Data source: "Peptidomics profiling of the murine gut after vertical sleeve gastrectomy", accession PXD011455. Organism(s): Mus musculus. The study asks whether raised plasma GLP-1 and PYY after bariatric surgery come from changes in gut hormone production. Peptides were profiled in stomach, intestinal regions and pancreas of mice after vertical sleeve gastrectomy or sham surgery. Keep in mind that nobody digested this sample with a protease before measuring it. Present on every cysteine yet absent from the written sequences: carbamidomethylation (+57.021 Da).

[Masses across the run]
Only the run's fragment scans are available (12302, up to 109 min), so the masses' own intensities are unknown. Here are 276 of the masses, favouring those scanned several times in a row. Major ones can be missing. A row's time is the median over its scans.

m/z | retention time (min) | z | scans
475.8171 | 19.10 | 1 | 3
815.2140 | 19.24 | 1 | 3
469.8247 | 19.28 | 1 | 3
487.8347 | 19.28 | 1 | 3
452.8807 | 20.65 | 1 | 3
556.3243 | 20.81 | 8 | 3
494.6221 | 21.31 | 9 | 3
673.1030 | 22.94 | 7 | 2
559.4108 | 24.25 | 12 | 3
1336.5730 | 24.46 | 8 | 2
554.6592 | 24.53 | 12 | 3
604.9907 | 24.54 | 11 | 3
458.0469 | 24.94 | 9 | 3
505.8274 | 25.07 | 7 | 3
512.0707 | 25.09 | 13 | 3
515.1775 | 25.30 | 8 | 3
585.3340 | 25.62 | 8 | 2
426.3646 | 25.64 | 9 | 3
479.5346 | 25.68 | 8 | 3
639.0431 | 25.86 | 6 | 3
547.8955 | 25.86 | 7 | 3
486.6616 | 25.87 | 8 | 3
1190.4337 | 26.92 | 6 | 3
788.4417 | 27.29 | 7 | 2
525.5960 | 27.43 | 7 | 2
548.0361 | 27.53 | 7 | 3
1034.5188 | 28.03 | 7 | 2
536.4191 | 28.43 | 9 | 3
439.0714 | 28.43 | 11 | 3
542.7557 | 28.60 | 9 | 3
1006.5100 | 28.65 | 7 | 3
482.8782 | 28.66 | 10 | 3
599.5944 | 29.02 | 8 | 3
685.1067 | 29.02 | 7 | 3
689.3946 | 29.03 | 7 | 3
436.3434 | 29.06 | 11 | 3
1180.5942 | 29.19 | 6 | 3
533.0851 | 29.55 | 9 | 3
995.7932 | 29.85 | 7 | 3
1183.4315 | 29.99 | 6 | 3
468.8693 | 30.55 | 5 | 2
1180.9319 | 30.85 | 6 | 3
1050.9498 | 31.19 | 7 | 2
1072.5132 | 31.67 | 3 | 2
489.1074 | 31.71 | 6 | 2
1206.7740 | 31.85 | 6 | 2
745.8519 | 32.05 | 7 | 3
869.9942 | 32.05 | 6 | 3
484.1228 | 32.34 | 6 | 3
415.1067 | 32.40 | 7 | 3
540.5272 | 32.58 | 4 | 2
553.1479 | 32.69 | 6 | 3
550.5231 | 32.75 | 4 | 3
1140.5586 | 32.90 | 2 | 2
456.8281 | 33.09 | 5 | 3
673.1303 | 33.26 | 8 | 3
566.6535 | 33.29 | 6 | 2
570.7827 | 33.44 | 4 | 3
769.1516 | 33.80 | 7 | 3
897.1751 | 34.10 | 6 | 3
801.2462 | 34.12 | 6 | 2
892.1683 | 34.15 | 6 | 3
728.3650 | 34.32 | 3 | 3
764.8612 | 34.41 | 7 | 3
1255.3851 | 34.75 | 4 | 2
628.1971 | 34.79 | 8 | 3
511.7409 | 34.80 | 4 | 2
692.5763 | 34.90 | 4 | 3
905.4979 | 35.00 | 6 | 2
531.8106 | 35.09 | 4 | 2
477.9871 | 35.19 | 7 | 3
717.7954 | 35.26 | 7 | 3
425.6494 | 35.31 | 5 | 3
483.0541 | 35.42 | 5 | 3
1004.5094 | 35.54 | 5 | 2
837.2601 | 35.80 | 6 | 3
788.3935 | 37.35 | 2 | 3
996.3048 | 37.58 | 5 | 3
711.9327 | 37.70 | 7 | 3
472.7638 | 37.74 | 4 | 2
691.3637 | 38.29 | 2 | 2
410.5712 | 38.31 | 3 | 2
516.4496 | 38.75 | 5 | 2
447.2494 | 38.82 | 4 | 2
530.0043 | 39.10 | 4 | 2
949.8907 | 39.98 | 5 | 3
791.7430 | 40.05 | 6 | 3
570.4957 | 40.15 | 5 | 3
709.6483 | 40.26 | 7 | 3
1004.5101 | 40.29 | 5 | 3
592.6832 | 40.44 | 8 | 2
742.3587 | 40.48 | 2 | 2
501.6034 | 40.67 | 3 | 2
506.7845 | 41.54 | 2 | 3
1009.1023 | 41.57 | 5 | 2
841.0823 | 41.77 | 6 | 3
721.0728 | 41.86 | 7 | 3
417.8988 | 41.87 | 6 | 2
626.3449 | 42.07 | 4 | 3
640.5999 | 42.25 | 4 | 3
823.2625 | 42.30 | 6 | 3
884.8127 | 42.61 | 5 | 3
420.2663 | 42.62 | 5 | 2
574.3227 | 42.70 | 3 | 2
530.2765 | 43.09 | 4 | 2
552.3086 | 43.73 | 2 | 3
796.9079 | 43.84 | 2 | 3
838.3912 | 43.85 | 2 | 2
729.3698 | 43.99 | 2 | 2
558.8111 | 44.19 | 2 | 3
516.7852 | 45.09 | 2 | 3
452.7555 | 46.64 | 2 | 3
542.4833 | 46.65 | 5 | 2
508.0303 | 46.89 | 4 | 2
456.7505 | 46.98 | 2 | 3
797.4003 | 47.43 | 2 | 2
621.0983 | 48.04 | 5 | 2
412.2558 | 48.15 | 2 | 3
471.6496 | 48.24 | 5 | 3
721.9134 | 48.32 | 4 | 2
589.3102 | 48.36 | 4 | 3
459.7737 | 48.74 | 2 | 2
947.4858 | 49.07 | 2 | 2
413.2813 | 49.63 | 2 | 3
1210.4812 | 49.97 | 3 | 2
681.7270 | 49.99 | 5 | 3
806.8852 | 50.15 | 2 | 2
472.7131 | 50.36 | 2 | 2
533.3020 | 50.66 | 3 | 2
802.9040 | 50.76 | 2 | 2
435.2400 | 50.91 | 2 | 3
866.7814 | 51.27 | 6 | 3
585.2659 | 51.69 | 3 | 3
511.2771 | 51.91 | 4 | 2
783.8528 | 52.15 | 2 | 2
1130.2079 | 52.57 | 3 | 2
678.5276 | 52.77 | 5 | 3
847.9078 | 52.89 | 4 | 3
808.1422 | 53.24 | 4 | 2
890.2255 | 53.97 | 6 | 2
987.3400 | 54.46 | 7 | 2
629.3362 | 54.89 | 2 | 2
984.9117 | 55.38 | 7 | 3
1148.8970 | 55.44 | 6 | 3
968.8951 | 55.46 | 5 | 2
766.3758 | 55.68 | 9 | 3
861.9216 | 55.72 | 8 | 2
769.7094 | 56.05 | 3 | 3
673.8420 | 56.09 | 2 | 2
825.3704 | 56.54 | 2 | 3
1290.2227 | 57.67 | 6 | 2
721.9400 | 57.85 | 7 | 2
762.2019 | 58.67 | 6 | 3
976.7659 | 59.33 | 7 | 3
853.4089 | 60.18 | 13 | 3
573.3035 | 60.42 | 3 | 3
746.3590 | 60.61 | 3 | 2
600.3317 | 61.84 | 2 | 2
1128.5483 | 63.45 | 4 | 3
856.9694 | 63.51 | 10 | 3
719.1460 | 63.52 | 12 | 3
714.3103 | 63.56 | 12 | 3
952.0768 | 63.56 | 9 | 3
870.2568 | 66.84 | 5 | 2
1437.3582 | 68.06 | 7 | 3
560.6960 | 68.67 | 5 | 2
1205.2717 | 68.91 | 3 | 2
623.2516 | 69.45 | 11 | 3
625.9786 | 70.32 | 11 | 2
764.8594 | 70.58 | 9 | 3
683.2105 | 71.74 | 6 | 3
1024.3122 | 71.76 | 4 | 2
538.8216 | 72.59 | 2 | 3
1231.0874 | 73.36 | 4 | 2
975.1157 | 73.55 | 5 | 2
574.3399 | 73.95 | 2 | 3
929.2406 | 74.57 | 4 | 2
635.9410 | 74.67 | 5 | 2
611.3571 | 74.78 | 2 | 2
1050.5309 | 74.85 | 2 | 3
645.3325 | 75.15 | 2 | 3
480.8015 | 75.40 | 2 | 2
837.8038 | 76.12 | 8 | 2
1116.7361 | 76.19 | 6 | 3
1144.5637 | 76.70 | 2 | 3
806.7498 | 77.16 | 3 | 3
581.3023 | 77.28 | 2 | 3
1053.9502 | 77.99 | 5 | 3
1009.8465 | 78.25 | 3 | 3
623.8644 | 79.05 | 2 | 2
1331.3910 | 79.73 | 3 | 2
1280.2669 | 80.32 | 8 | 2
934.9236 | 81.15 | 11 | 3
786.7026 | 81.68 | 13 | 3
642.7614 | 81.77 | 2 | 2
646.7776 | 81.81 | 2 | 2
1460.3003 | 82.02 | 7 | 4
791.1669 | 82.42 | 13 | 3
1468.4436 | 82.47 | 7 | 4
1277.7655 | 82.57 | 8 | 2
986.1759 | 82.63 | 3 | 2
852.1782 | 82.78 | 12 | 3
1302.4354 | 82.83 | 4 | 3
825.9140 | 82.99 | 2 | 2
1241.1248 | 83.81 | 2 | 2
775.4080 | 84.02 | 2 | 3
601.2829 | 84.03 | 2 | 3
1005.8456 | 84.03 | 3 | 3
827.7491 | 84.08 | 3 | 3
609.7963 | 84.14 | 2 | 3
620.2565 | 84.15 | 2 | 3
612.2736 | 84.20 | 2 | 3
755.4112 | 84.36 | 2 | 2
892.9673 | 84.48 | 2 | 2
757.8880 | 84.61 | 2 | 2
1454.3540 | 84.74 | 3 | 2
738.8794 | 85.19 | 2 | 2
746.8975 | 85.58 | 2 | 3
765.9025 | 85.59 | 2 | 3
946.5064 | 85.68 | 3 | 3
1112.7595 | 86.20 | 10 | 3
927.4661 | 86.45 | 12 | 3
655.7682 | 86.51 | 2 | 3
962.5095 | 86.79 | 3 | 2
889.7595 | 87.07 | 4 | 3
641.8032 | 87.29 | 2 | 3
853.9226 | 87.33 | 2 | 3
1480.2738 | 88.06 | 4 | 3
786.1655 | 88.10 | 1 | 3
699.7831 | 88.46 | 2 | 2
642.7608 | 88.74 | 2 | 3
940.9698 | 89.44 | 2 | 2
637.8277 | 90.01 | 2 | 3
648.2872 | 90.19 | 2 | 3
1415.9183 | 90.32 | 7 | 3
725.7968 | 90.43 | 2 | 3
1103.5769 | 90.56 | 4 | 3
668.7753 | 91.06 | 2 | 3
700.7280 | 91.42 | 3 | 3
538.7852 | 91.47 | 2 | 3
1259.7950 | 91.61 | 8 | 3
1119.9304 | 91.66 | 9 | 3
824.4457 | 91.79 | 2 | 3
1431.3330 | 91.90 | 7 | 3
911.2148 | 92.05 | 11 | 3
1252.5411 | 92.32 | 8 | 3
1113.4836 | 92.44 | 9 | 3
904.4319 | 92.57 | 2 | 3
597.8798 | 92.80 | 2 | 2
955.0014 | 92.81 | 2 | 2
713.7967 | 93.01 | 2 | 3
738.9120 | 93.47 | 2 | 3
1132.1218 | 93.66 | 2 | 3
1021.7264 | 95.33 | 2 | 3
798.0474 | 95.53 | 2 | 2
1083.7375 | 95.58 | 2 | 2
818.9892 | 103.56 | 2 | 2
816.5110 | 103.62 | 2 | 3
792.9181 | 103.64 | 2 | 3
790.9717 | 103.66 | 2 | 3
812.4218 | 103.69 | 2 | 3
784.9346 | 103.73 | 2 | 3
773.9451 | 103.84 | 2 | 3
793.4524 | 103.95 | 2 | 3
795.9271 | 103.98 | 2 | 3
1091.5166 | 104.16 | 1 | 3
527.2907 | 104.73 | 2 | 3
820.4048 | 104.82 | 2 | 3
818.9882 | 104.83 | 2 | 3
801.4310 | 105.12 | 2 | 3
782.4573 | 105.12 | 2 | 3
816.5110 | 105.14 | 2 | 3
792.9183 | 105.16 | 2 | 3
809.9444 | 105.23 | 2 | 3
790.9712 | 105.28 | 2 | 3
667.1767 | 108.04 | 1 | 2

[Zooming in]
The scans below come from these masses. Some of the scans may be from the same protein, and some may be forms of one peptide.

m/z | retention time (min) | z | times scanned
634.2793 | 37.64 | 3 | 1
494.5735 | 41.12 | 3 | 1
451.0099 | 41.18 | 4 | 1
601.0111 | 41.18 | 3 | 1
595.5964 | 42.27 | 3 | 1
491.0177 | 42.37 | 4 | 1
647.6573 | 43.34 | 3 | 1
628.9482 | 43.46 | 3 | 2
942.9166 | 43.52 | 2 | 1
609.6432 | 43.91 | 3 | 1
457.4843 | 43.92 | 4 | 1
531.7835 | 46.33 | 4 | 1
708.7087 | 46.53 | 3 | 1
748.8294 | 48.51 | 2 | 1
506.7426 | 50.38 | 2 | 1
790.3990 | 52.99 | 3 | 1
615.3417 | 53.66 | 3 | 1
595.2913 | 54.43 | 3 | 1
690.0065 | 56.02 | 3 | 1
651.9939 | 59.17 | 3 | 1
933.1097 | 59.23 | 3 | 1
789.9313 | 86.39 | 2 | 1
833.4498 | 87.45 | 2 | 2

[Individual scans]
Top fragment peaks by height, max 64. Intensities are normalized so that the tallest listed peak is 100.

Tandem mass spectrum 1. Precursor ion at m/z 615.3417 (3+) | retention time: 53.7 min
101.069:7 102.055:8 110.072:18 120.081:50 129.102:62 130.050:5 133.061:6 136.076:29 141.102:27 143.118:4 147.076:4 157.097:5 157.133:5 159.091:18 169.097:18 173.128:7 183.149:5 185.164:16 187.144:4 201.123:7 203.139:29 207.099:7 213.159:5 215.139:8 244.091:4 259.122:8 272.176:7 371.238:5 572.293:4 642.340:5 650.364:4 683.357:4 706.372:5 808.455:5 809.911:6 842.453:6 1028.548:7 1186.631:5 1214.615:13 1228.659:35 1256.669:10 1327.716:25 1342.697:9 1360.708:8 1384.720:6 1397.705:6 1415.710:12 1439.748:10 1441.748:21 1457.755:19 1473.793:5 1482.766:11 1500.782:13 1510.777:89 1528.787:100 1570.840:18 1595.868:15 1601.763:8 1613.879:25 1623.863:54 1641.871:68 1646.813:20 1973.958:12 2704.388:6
Interpretation: APPERKYSVWIGGSILA (99%)
Peak labels: immonium E = 102.055, immonium Y = 136.076, a2 = 141.102, immonium W = 159.091, b2 = 169.097, internal SI-CO = 173.128, internal SI = 201.123, y2 = 203.139, b7 = 842.453, b9 = 1028.548, a10 = 1186.631, b10 = 1214.615, b11 = 1327.716, b12 = 1384.720, b13 = 1441.748, b14-H2O = 1510.777, b14 = 1528.787, a15 = 1613.879, b15-H2O = 1623.863, b15 = 1641.871

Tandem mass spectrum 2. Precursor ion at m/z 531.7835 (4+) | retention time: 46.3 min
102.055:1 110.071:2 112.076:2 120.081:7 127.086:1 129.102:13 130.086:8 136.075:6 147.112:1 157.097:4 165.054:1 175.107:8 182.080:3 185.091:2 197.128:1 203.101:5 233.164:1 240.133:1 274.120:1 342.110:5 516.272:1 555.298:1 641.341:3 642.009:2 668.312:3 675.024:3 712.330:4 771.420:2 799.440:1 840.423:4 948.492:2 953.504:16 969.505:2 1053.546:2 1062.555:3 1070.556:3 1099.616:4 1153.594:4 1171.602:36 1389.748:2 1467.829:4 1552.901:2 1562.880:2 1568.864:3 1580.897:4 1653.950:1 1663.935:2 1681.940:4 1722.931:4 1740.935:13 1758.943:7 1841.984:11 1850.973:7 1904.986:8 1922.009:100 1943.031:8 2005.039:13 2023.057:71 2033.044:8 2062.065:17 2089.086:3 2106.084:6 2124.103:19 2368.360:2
Interpretation: TTAEREIVRDIKEKLCY (99%)
Peak labels: immonium E = 102.055, immonium Y = 136.075, a2 = 175.107, y1 = 182.080, b2-H2O = 185.091, b2 = 203.101, internal LC = 274.120, y2 = 342.110, y15 3+ = 641.341, y16 3+ = 675.024, y5 = 712.330, b13 2+ = 771.420, y6 = 840.423, y7 = 953.504, precursor 2+ = 1062.555, b10-H2O = 1153.594, b10 = 1171.602, y14 = 1850.973, y15-NH3 = 1904.986, y15 = 1922.009, b16 = 1943.031, y16-H2O = 2005.039, y16 = 2023.057, precursor = 2124.103

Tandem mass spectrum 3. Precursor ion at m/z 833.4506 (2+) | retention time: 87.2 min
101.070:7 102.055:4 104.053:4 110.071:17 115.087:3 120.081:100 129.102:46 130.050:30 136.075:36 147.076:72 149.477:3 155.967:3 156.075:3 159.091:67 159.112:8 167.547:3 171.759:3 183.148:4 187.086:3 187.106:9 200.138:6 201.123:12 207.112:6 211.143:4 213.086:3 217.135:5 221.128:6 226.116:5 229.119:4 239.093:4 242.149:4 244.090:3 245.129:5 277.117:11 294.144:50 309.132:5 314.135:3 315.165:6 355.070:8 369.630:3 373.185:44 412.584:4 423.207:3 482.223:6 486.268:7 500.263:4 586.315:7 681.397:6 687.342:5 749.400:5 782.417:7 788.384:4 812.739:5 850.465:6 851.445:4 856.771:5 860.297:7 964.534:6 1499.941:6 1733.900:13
Interpretation: SVWIGGSILASLSTFQ (90%)
Peak labels: immonium Q = 101.070, immonium F = 120.081, y1-NH3 = 130.050, y1 = 147.076, immonium W = 159.091, a2 = 159.112, b2 = 187.106, internal SI = 201.123, y2-NH3 = 277.117, y2 = 294.144, internal IGGS = 315.165, b3 = 373.185, y4 = 482.223, b4 = 486.268, b7 = 687.342, b8-H2O = 782.417

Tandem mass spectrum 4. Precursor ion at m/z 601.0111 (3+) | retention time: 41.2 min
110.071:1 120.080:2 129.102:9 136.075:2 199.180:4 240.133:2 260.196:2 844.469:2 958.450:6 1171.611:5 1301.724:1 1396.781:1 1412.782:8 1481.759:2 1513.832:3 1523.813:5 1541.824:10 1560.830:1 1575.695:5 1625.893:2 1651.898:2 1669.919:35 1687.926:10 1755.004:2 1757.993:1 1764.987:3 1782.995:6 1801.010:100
Interpretation: TTAEREIVRDIKEKL (90%)
Peak labels: y2 = 260.196, b10 = 1171.611, b12 = 1412.782, a13 = 1513.832, b13-H2O = 1523.813, b13 = 1541.824, b14-H2O = 1651.898, b14 = 1669.919, precursor = 1801.010

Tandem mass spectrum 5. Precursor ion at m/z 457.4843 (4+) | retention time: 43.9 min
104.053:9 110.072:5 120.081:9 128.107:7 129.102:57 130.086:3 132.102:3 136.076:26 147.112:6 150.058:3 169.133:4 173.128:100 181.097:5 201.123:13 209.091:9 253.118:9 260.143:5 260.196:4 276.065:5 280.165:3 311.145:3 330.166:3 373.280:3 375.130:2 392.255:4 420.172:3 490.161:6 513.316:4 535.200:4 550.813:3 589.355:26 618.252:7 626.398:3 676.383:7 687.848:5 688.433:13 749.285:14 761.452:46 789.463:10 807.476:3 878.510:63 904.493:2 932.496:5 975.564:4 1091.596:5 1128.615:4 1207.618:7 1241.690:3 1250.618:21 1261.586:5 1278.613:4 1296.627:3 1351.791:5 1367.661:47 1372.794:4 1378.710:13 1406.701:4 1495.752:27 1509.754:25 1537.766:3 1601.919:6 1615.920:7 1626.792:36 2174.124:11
Interpretation: SIMKCDVDIRKDLYA (90%)
Peak labels: immonium M = 104.053, immonium Y = 136.076, a2 = 173.128, b2 = 201.123, y2 = 253.118, internal MK = 260.143, internal CD = 276.065, internal CDV = 375.130, internal MKC = 420.172, internal CDVD = 490.161, internal DIRK = 513.316, internal MKCD = 535.200, y7 = 878.510, y10 = 1207.618, y11 = 1367.661, y12 = 1495.752, y13 = 1626.792

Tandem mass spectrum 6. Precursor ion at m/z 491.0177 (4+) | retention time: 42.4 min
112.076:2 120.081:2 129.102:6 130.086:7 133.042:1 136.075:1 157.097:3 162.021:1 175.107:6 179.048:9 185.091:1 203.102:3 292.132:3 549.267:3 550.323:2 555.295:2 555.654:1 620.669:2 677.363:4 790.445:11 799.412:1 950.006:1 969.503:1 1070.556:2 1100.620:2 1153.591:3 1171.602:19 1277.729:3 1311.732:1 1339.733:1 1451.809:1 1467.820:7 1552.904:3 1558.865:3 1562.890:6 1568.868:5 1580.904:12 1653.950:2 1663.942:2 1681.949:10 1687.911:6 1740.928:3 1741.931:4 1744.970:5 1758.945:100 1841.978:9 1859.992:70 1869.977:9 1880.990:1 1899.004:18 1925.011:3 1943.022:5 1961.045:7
Relative to scan 2, this peptide measures about 163.06 Da lighter. Shared peaks include that scan's b2 and b10. Moved by the same mass: that scan's y2 to 179.048 (y1 here), y5 to 549.267 (y4 here), y6 to 677.363 (y5 here), y7 to 790.445 (y6 here), y14 to 1687.911 (y13 here).
Interpretation: TTAEREIVRDIKEKLC (99%)
Peak labels: immonium C(cam) = 133.042, a2 = 175.107, y1 = 179.048, b2-H2O = 185.091, b2 = 203.102, y2 = 292.132, y4 = 549.267, y15 3+ = 620.669, y5 = 677.363, y6 = 790.445, b10-H2O = 1153.591, b10 = 1171.602, y12 = 1558.865, y13 = 1687.911, y14-H2O = 1740.928, y14-NH3 = 1741.931, y14 = 1758.945, y15-H2O = 1841.978, y15 = 1859.992, precursor = 1961.045

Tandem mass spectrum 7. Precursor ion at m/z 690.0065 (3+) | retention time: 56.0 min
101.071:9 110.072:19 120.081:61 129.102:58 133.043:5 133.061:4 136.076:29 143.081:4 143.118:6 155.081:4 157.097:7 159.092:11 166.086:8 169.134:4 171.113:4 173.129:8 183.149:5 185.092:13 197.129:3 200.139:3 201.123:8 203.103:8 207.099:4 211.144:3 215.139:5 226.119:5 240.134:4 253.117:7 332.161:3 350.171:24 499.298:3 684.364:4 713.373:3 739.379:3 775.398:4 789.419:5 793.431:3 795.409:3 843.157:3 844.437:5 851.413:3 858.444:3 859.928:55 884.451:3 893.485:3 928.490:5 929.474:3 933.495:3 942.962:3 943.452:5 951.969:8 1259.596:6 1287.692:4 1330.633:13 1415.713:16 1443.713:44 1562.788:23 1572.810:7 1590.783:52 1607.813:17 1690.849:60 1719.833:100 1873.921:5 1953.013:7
Interpretation: IGNERFRCPEALFQPSF (50%) / IGNERFRCPEAIFQPSF (50%)
Mass alone cannot separate the I and L versions.
Peak labels, taking the likeliest candidate: immonium Q = 101.071, immonium F = 120.081, immonium C(cam) = 133.043, a2 = 143.118, y1 = 166.086, b2 = 171.113, y2 = 253.117, y3-H2O = 332.161, y3 = 350.171, b14-NH3 2+ = 851.413, b14 2+ = 859.928, b16-H2O 2+ = 942.962, b16-NH3 2+ = 943.452, b16 2+ = 951.969, b10 = 1259.596, b11 = 1330.633, a12 = 1415.713, b12 = 1443.713, a13 = 1562.788, b13 = 1590.783

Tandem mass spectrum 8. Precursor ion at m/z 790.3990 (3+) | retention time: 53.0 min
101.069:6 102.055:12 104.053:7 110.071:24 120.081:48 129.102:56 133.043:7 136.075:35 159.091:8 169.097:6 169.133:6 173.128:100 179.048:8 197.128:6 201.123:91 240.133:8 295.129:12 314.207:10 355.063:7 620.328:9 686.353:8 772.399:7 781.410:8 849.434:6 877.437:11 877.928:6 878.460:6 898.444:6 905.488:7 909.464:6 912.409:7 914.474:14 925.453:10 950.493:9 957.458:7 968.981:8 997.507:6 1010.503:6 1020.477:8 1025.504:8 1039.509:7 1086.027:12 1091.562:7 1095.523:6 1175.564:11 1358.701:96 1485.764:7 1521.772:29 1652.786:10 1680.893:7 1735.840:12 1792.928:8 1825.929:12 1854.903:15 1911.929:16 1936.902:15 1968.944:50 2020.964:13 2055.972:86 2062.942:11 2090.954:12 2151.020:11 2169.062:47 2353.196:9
Interpretation: TVLSGGTTMYPGIADRMQKEIT (99%)
Peak labels: y1-H2O = 102.055, immonium M = 104.053, immonium Y = 136.075, a2 = 173.128, b2 = 201.123, b3 = 314.207, y15 2+ = 877.437, y7 = 905.488, y9 = 1091.562, y12 = 1358.701, y13 = 1521.772, y15-H2O = 1735.840, y16 = 1854.903, y17 = 1911.929, y18 = 1968.944, y19 = 2055.972, y20 = 2169.062

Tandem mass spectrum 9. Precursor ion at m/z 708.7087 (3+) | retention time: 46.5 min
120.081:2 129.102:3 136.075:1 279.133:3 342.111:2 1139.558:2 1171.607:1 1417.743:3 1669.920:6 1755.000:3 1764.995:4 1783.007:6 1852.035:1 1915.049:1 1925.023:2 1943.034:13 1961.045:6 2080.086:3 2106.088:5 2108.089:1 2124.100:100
The same neutral mass as scan 2, in a different charge state and at about the same time. Recurring here: scan 2's b10, b16 and y2.
Interpretation: TTAEREIVRDIKEKLCY (90%)
Peak labels: immonium Y = 136.075, y2 = 342.111, b10 = 1171.607, b14 = 1669.920, a15 = 1755.000, b15-H2O = 1764.995, b15 = 1783.007, a16 = 1915.049, b16-H2O = 1925.023, b16 = 1943.034, precursor = 2124.100

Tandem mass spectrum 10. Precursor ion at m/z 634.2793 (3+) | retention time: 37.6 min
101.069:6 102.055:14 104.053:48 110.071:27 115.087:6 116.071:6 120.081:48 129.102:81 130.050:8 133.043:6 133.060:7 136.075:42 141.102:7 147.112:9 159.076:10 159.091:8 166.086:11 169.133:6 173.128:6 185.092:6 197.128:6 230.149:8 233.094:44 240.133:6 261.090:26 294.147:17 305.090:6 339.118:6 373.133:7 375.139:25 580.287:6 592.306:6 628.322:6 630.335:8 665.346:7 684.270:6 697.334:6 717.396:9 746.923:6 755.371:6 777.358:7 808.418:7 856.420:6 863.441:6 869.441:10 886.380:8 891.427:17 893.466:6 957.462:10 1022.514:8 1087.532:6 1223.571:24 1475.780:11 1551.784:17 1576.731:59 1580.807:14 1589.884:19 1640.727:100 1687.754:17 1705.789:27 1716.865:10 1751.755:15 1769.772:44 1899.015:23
Interpretation: MESCGIHETTFNSIM[Oxidation]K (99%)
Peak labels: immonium E = 102.055, immonium M = 104.053, immonium H = 110.071, immonium F = 120.081, y1-H2O = 129.102, immonium C(cam) = 133.043, y1 = 147.112, y2-CH4SO = 230.149, a2 = 233.094, b2 = 261.090, y2 = 294.147, internal SCG = 305.090, y12 2+ = 697.334, y6 = 755.371, y13 2+ = 777.358, y7 = 856.420, y8-CH4SO = 893.466, y8 = 957.462, y9-CH4SO = 1022.514, y10 = 1223.571, y14-CH4SO = 1576.731, y14 = 1640.727, y15-H2O = 1751.755, y15 = 1769.772

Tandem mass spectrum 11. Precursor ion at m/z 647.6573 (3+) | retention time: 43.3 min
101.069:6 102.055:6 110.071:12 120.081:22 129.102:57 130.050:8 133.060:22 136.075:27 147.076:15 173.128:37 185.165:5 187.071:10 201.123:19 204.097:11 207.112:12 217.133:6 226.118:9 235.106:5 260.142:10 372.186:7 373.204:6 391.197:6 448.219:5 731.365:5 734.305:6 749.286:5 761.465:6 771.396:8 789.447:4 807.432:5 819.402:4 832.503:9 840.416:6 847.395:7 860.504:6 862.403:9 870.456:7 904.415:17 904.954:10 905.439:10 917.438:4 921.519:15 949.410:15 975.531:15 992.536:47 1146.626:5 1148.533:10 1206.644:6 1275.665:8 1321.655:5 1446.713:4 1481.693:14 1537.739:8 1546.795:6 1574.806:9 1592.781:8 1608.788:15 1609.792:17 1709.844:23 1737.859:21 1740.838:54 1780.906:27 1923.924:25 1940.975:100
Against scan 5, the neutral mass is about 114.04 Da heavier. Recurring here: that scan's b2. Shifted by that mass: that scan's y11 to 1481.693 (y12 here), y12 to 1609.792 (y13 here), y13 to 1740.838 (y14 here).
Interpretation: SIMKCDVDIRKDLYAN (99%)
Peak labels: y1 = 133.060, immonium Y = 136.075, a2 = 173.128, y2-NH3 = 187.071, b2 = 201.123, y2 = 204.097, b12 2+ = 731.365, y14-NH3 2+ = 862.403, b15 2+ = 904.954, b8 = 949.410, y8-NH3 = 975.531, y10 = 1206.644, y12 = 1481.693, a13 = 1546.795, b13 = 1574.806, y13-NH3 = 1592.781, y13 = 1609.792, b14 = 1737.859, y14 = 1740.838

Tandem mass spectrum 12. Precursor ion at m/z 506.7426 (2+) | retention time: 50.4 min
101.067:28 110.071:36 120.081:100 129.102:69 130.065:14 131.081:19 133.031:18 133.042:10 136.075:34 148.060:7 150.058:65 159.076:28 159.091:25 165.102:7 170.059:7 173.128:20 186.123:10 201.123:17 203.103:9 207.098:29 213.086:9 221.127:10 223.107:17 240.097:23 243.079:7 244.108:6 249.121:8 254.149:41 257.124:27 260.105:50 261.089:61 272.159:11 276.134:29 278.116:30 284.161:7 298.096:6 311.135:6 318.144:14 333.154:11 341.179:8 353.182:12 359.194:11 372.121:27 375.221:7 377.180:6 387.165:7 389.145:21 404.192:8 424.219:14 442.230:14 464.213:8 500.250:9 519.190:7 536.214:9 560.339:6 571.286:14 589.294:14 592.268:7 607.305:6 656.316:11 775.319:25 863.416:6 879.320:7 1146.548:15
Interpretation: ASLSTFQQM (99%)
Peak labels: immonium F = 120.081, a2 = 131.081, y1 = 150.058, b2 = 159.076, b3-H2O = 254.149, y2-H2O = 260.105, y2-NH3 = 261.089, b3 = 272.159, y2 = 278.116, b4-H2O = 341.179, b4 = 359.194, internal TFQ = 377.180, y3-NH3 = 389.145, internal FQQ = 404.192, b5-H2O = 442.230, internal STFQ = 464.213, y4-NH3 = 536.214, b6-H2O = 589.294, b6 = 607.305, b8 = 863.416

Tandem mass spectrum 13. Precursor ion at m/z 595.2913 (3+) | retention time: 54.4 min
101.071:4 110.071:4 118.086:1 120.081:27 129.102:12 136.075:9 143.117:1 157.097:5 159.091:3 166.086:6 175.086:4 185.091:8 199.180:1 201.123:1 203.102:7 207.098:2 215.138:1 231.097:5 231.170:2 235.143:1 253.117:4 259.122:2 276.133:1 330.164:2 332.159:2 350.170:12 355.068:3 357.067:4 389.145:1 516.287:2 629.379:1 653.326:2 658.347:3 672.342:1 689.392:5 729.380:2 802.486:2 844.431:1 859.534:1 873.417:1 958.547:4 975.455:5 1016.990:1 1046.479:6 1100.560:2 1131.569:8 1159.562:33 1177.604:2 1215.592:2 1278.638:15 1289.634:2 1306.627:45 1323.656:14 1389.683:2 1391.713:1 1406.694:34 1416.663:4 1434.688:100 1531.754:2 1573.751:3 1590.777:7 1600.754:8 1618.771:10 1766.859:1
Interpretation: ERFRCPEALFQPSF (50%) / ERFRCPEAIFQPSF (50%)
Mass alone cannot separate the I and L versions.
Peak labels, taking the likeliest candidate: immonium Q = 101.071, immonium F = 120.081, internal PS-CO = 157.097, y1 = 166.086, internal PS = 185.091, y2 = 253.117, internal FQ = 276.133, y3-H2O = 332.159, y3 = 350.170, b8 = 1046.479, a9 = 1131.569, b9 = 1159.562, a10 = 1278.638, b10 = 1306.627, a11 = 1406.694, b11 = 1434.688, b12 = 1531.754, a13 = 1590.777, b13-H2O = 1600.754, b13 = 1618.771

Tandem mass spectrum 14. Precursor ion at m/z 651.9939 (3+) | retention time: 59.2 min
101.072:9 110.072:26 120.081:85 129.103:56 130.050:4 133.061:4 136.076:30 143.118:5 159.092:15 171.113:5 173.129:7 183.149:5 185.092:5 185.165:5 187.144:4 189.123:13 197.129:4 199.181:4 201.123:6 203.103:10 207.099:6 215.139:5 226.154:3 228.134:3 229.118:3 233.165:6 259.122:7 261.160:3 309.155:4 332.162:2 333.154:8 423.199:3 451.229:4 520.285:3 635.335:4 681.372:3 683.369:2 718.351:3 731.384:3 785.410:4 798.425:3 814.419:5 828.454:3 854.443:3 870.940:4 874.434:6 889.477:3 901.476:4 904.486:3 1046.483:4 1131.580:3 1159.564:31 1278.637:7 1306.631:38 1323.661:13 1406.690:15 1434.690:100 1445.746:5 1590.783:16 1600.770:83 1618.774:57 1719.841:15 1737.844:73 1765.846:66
Interpretation: ERFRCPEALFQPSFLG (45%) / ERFRCPEAIFQPSFLG (45%)
Mass alone cannot separate the I and L versions.
Peak labels, taking the likeliest candidate: immonium Q = 101.072, immonium F = 120.081, y2-H2O = 171.113, internal PS = 185.092, y2 = 189.123, internal LF-CO = 233.165, internal LF = 261.160, internal PSF = 332.162, b8 = 1046.483, b9 = 1159.564, a10 = 1278.637, b10 = 1306.631, a11 = 1406.690, b11 = 1434.690, a13 = 1590.783, b13-H2O = 1600.770, b13 = 1618.774, a14 = 1737.844, b14 = 1765.846

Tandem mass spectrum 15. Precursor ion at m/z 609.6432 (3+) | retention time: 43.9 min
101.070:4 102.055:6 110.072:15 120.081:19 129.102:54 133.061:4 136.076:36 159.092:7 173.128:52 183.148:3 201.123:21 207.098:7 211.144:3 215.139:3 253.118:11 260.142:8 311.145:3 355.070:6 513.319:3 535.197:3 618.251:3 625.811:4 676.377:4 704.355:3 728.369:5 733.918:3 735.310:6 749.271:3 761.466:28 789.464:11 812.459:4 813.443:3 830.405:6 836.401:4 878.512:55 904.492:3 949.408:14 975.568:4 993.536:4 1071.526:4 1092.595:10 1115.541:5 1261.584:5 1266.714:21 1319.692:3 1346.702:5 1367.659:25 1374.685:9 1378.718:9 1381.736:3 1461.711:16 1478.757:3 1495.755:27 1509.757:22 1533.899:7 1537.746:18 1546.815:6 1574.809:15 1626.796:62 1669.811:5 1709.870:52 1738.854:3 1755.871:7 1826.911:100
Same neutral mass as scan 5, in a different charge state and at about the same time. Recurring here: that scan's b2, y2, y7, y11, y12 and y13.
Interpretation: SIMKCDVDIRKDLYA (99%)
Peak labels: immonium Y = 136.076, a2 = 173.128, b2 = 201.123, y2 = 253.118, internal MK = 260.142, internal MKCD = 535.197, b6 = 735.310, y7 = 878.512, b8 = 949.408, y8 = 993.536, y9 = 1092.595, b11 = 1346.702, y11 = 1367.659, b12 = 1461.711, y12 = 1495.755, a13 = 1546.815, b13 = 1574.809, y13 = 1626.796, precursor = 1826.911

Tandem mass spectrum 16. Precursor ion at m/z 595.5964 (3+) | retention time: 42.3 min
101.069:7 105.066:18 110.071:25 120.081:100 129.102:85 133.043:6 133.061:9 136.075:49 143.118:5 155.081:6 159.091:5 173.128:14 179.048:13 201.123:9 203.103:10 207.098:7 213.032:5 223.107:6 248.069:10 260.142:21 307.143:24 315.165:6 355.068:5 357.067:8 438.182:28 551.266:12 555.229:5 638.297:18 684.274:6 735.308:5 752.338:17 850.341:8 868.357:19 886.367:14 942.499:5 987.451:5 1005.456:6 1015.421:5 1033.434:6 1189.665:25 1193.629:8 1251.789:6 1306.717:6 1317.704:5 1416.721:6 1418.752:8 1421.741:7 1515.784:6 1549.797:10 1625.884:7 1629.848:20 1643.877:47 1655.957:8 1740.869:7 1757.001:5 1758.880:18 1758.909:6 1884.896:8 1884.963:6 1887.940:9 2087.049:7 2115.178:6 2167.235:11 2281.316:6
Interpretation: SCGIHETTFNSIMKC (99%)
Peak labels: immonium H = 110.071, immonium F = 120.081, immonium C(cam) = 133.043, y1 = 179.048, b2 = 248.069, y2 = 307.143, internal NSI = 315.165, y3 = 438.182, y4 = 551.266, b5 = 555.229, y5 = 638.297, b6 = 684.274, y6-NH3 = 735.308, y6 = 752.338, b8-H2O = 868.357, b8 = 886.367, b9-H2O = 1015.421, b9 = 1033.434

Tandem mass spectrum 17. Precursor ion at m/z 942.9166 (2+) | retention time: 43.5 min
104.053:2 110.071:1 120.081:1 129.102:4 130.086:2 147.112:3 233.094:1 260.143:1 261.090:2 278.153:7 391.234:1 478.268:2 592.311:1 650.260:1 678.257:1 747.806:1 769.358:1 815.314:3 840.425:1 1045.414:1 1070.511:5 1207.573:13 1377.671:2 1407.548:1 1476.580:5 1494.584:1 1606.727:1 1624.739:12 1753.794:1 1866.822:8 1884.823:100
Relative to scan 10, the neutral mass is about 16.00 Da lighter. The peaks in common include scan 10's b2 and y1. Moved by the same mass, divided by the ion's charge: scan 10's y2 to 278.153, y7 to 840.425, y10 to 1207.573, y13 2+ to 769.358, y14 to 1624.739.
Interpretation: MESCGIHETTFNSIMK (99%)
Peak labels: immonium M = 104.053, immonium H = 110.071, immonium F = 120.081, y1-H2O = 129.102, y1-NH3 = 130.086, y1 = 147.112, a2 = 233.094, y2-H2O = 260.143, b2 = 261.090, y2 = 278.153, y3 = 391.234, y4 = 478.268, y5 = 592.311, a6 = 650.260, b6 = 678.257, b13 2+ = 747.806, y13 2+ = 769.358, b7 = 815.314, y7 = 840.425, b9 = 1045.414, y9 = 1070.511, y10 = 1207.573, y12 = 1377.671, b12 = 1407.548, b13-H2O = 1476.580, b13 = 1494.584, y14-H2O = 1606.727, y14 = 1624.739, y15 = 1753.794, precursor = 1884.823

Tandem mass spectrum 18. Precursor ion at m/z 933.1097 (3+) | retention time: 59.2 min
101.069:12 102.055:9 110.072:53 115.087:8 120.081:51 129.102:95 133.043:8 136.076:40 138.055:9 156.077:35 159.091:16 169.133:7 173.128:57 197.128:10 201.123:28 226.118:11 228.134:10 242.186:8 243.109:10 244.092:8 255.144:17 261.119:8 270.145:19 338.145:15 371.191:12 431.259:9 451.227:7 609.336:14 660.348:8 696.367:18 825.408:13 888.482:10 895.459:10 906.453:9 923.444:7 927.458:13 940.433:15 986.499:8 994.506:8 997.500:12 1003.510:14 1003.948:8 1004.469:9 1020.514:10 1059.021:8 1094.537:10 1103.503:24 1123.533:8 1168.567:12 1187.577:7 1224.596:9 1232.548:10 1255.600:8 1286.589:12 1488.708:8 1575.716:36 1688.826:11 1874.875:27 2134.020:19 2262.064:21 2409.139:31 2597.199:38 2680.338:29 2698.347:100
Interpretation: SLSTFQQMWISKQEYDESGPSIVH (99%)
Peak labels: immonium E = 102.055, immonium H = 110.072, immonium F = 120.081, immonium Y = 136.076, y1 = 156.077, immonium W = 159.091, a2 = 173.128, b2 = 201.123, y4 2+ = 228.134, y2 = 255.144, b3-H2O = 270.145, b4-H2O = 371.191, y6 = 609.336, y7 = 696.367, y8 = 825.408, b8 = 923.444, y9 = 940.433, y10 = 1103.503, y11 = 1232.548, y21 2+ = 1255.600, y13 = 1488.708, y14 = 1575.716, y15 = 1688.826, y16 = 1874.875, y18 = 2134.020, y19 = 2262.064, y20 = 2409.139, y22 = 2597.199

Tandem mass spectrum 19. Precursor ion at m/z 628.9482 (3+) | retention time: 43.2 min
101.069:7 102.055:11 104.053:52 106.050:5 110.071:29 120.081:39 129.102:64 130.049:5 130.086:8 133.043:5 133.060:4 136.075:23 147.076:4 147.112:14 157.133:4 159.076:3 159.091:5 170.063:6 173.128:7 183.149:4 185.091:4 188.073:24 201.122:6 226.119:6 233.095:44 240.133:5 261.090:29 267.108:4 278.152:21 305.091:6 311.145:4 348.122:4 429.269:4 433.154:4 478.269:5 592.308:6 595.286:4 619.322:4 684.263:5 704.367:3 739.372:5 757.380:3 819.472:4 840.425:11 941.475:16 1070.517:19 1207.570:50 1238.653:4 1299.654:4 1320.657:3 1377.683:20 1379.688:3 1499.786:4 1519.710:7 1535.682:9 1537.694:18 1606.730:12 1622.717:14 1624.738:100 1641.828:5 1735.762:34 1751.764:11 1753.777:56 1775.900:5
The same neutral mass as scan 17, at another charge and at about the same time. The peaks in common include scan 17's y4, y5, y7, y9, y10, y12, y14 and y15.
Interpretation: MESCGIHETTFNSIMK (99%)
Peak labels: immonium E = 102.055, immonium M = 104.053, immonium H = 110.071, immonium F = 120.081, y1-H2O = 129.102, y1-NH3 = 130.086, immonium C(cam) = 133.043, y1 = 147.112, internal SI-CO = 173.128, internal SI = 201.122, a2 = 233.095, b2 = 261.090, internal HE = 267.108, y2 = 278.152, internal SCG = 305.091, b3 = 348.122, y4 = 478.269, y5 = 592.308, y10-H2O 2+ = 595.286, y6 = 739.372, y7 = 840.425, y8 = 941.475, y9 = 1070.517, y10 = 1207.570, y11 = 1320.657, y12 = 1377.683, y13-H2O = 1519.710, y13 = 1537.694, y14-H2O = 1606.730, y14 = 1624.738, y15-H2O = 1735.762, y15 = 1753.777

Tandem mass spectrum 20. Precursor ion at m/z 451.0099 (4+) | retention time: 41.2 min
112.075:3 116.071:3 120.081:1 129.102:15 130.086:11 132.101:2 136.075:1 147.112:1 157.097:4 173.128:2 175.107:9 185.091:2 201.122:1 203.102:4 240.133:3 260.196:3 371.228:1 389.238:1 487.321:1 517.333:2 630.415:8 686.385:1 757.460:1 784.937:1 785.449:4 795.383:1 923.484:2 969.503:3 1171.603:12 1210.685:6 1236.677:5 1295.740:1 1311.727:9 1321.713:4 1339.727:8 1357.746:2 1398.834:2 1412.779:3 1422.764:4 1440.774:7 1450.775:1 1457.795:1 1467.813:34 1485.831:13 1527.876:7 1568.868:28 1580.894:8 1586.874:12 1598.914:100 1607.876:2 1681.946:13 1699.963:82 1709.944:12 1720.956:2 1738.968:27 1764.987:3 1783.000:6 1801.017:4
The same neutral mass as scan 4, at another charge and at about the same time. Recurring here: scan 4's b10, b12 and y2.
Interpretation: TTAEREIVRDIKEKL (99%)
Peak labels: y1 = 132.101, a2 = 175.107, b2-H2O = 185.091, b2 = 203.102, y2 = 260.196, y3-H2O = 371.228, y3 = 389.238, y4 = 517.333, y5 = 630.415, b10 = 1171.603, y11 = 1398.834, b12 = 1412.779, y12 = 1527.876, y13-H2O = 1580.894, y13 = 1598.914, y14-H2O = 1681.946, y14 = 1699.963, precursor = 1801.017

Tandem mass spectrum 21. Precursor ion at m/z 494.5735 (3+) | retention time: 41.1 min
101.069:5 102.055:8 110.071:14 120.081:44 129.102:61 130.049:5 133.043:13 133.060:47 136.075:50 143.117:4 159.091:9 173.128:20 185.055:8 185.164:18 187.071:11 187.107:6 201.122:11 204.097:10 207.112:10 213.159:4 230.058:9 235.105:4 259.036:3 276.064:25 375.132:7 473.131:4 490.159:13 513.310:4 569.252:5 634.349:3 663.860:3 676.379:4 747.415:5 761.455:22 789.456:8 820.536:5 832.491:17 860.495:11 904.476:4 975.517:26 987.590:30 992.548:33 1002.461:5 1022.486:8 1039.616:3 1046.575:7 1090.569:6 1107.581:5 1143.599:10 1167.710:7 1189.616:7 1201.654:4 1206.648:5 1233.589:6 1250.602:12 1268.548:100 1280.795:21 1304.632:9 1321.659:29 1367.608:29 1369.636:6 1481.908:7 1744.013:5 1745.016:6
Against scan 11, the neutral mass is about 459.25 Da lighter. Recurring here: that scan's y1, y2 and y10. Shifted by that mass: scan 11's b8 to 490.159 (b4 here).
Interpretation: CDVDIRKDLYAN (99%)
Peak labels: a1 = 133.043, y1 = 133.060, immonium Y = 136.075, y2-NH3 = 187.071, y2 = 204.097, b2 = 276.064, b3 = 375.132, b4 = 490.159, internal DIRK = 513.310, y8-NH3 = 975.517, y8 = 992.548, b8 = 1002.461, y9 = 1107.581, y10-NH3 = 1189.616, y10 = 1206.648, y11-NH3 = 1304.632, y11 = 1321.659

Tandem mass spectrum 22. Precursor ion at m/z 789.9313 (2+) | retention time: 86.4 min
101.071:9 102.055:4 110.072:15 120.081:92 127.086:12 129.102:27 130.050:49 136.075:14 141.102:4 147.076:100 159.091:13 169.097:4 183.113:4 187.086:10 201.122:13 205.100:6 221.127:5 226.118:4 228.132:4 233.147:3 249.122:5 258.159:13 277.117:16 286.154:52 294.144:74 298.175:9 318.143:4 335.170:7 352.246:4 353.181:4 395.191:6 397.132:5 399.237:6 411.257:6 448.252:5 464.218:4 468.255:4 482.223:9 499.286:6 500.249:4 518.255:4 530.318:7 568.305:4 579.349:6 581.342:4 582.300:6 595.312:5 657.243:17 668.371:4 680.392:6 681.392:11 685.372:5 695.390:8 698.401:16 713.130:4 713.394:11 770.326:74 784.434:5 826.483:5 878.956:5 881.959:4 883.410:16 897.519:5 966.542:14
Compared with scan 3, the neutral mass is about 87.04 Da lighter. The peaks in common include that scan's y1, y2 and y4. Moved by the same mass: that scan's b3 to 286.154 (b2 here), b4 to 399.237 (b3 here).
Interpretation: VWIGGSILASLSTFQ (99%)
Peak labels: immonium Q = 101.071, immonium F = 120.081, y1-NH3 = 130.050, y1 = 147.076, immonium W = 159.091, internal SI-H2O = 183.113, internal SI = 201.122, internal TF-CO = 221.127, internal IGG = 228.132, internal TF = 249.122, a2 = 258.159, y2-NH3 = 277.117, b2 = 286.154, y2 = 294.144, y3 = 395.191, b3 = 399.237, y4-H2O = 464.218, y4 = 482.223, b6-H2O = 582.300, y5 = 595.312, b7-H2O = 695.390, b7 = 713.394, b8 = 826.483, b9 = 897.519, b10-H2O = 966.542

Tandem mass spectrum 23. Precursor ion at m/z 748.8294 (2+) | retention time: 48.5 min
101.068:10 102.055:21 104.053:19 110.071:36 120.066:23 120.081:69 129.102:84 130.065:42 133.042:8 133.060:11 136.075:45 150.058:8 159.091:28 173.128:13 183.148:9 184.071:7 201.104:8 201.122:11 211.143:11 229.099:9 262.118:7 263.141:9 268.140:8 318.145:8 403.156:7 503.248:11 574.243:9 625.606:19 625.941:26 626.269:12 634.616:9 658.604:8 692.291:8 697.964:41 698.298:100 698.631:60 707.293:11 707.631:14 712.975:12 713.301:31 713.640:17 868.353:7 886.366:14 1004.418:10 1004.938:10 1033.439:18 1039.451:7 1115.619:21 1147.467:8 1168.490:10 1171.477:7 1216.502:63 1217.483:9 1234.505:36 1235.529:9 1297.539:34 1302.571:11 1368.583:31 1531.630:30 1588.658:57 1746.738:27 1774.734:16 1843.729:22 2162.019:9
Relative to scan 16, the neutral mass is about 288.12 Da lighter. Shared peaks include that scan's b8 and b9. Shifted by that mass: that scan's y3 to 150.058 (y1 here), y4 to 263.141 (y2 here).
Interpretation: SCGIHETTFNSIM (90%)
Peak labels: immonium E = 102.055, immonium M = 104.053, immonium H = 110.071, immonium F = 120.081, immonium C(cam) = 133.042, y1 = 150.058, y2 = 263.141, b10 2+ = 574.243, b8-H2O = 868.353, b8 = 886.366, b9 = 1033.439, b10 = 1147.467, b11-H2O = 1216.502, b11-NH3 = 1217.483, b11 = 1234.505

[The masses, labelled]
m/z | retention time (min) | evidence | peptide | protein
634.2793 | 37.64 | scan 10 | MESCGIHETTFNSIM[Oxidation]K | Actb (or a close relative)
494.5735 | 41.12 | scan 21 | CDVDIRKDLYAN | Actb (or a close relative)
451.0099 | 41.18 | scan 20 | TTAEREIVRDIKEKL | Actb (or a close relative)
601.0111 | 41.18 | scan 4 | TTAEREIVRDIKEKL | Actb (or a close relative)
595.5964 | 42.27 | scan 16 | SCGIHETTFNSIMKC | Actb (or a close relative)
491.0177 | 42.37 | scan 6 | TTAEREIVRDIKEKLC | Actb (or a close relative)
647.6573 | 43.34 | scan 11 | SIMKCDVDIRKDLYAN | Actb (or a close relative)
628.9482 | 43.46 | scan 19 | MESCGIHETTFNSIMK | Actb (or a close relative)
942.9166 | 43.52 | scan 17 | MESCGIHETTFNSIMK | Actb (or a close relative)
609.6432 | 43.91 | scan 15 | SIMKCDVDIRKDLYA | Actb (or a close relative)
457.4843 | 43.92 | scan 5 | SIMKCDVDIRKDLYA | Actb (or a close relative)
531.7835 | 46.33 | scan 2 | TTAEREIVRDIKEKLCY | Actb (or a close relative)
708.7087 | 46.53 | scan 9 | TTAEREIVRDIKEKLCY | Actb (or a close relative)
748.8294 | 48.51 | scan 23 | SCGIHETTFNSIM | Actb (or a close relative)
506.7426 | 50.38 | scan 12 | ASLSTFQQM | Actb (or a close relative)
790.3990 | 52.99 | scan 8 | TVLSGGTTMYPGIADRMQKEIT | Actb (or a close relative)
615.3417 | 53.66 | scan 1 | APPERKYSVWIGGSILA | Actb (or a close relative)
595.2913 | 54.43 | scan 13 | ERFRCPEALFQPSF (I or L uncertain) | Actb (or a close relative)
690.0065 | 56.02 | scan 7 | IGNERFRCPEALFQPSF (I or L uncertain) | Actb (or a close relative)
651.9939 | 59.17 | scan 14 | ERFRCPEALFQPSFLG (I or L uncertain) | Actb (or a close relative)
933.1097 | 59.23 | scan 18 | SLSTFQQMWISKQEYDESGPSIVH | Actb (or a close relative)
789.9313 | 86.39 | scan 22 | VWIGGSILASLSTFQ | Actb (or a close relative)
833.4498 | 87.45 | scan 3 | SVWIGGSILASLSTFQ | Actb (or a close relative)

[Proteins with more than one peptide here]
- Scans 1, 2, 3, 4, 5, 6, 7, 8, 9, 10, 11, 12, 13, 14, 15, 16, 17, 18, 19, 20, 21, 22 and 23: 18 peptides of Actin, cytoplasmic 1 (Actb, P60710). These scans cover residues 202-218, 250-318 and 331-371 of its 375 residues. Each could also come from a close relative.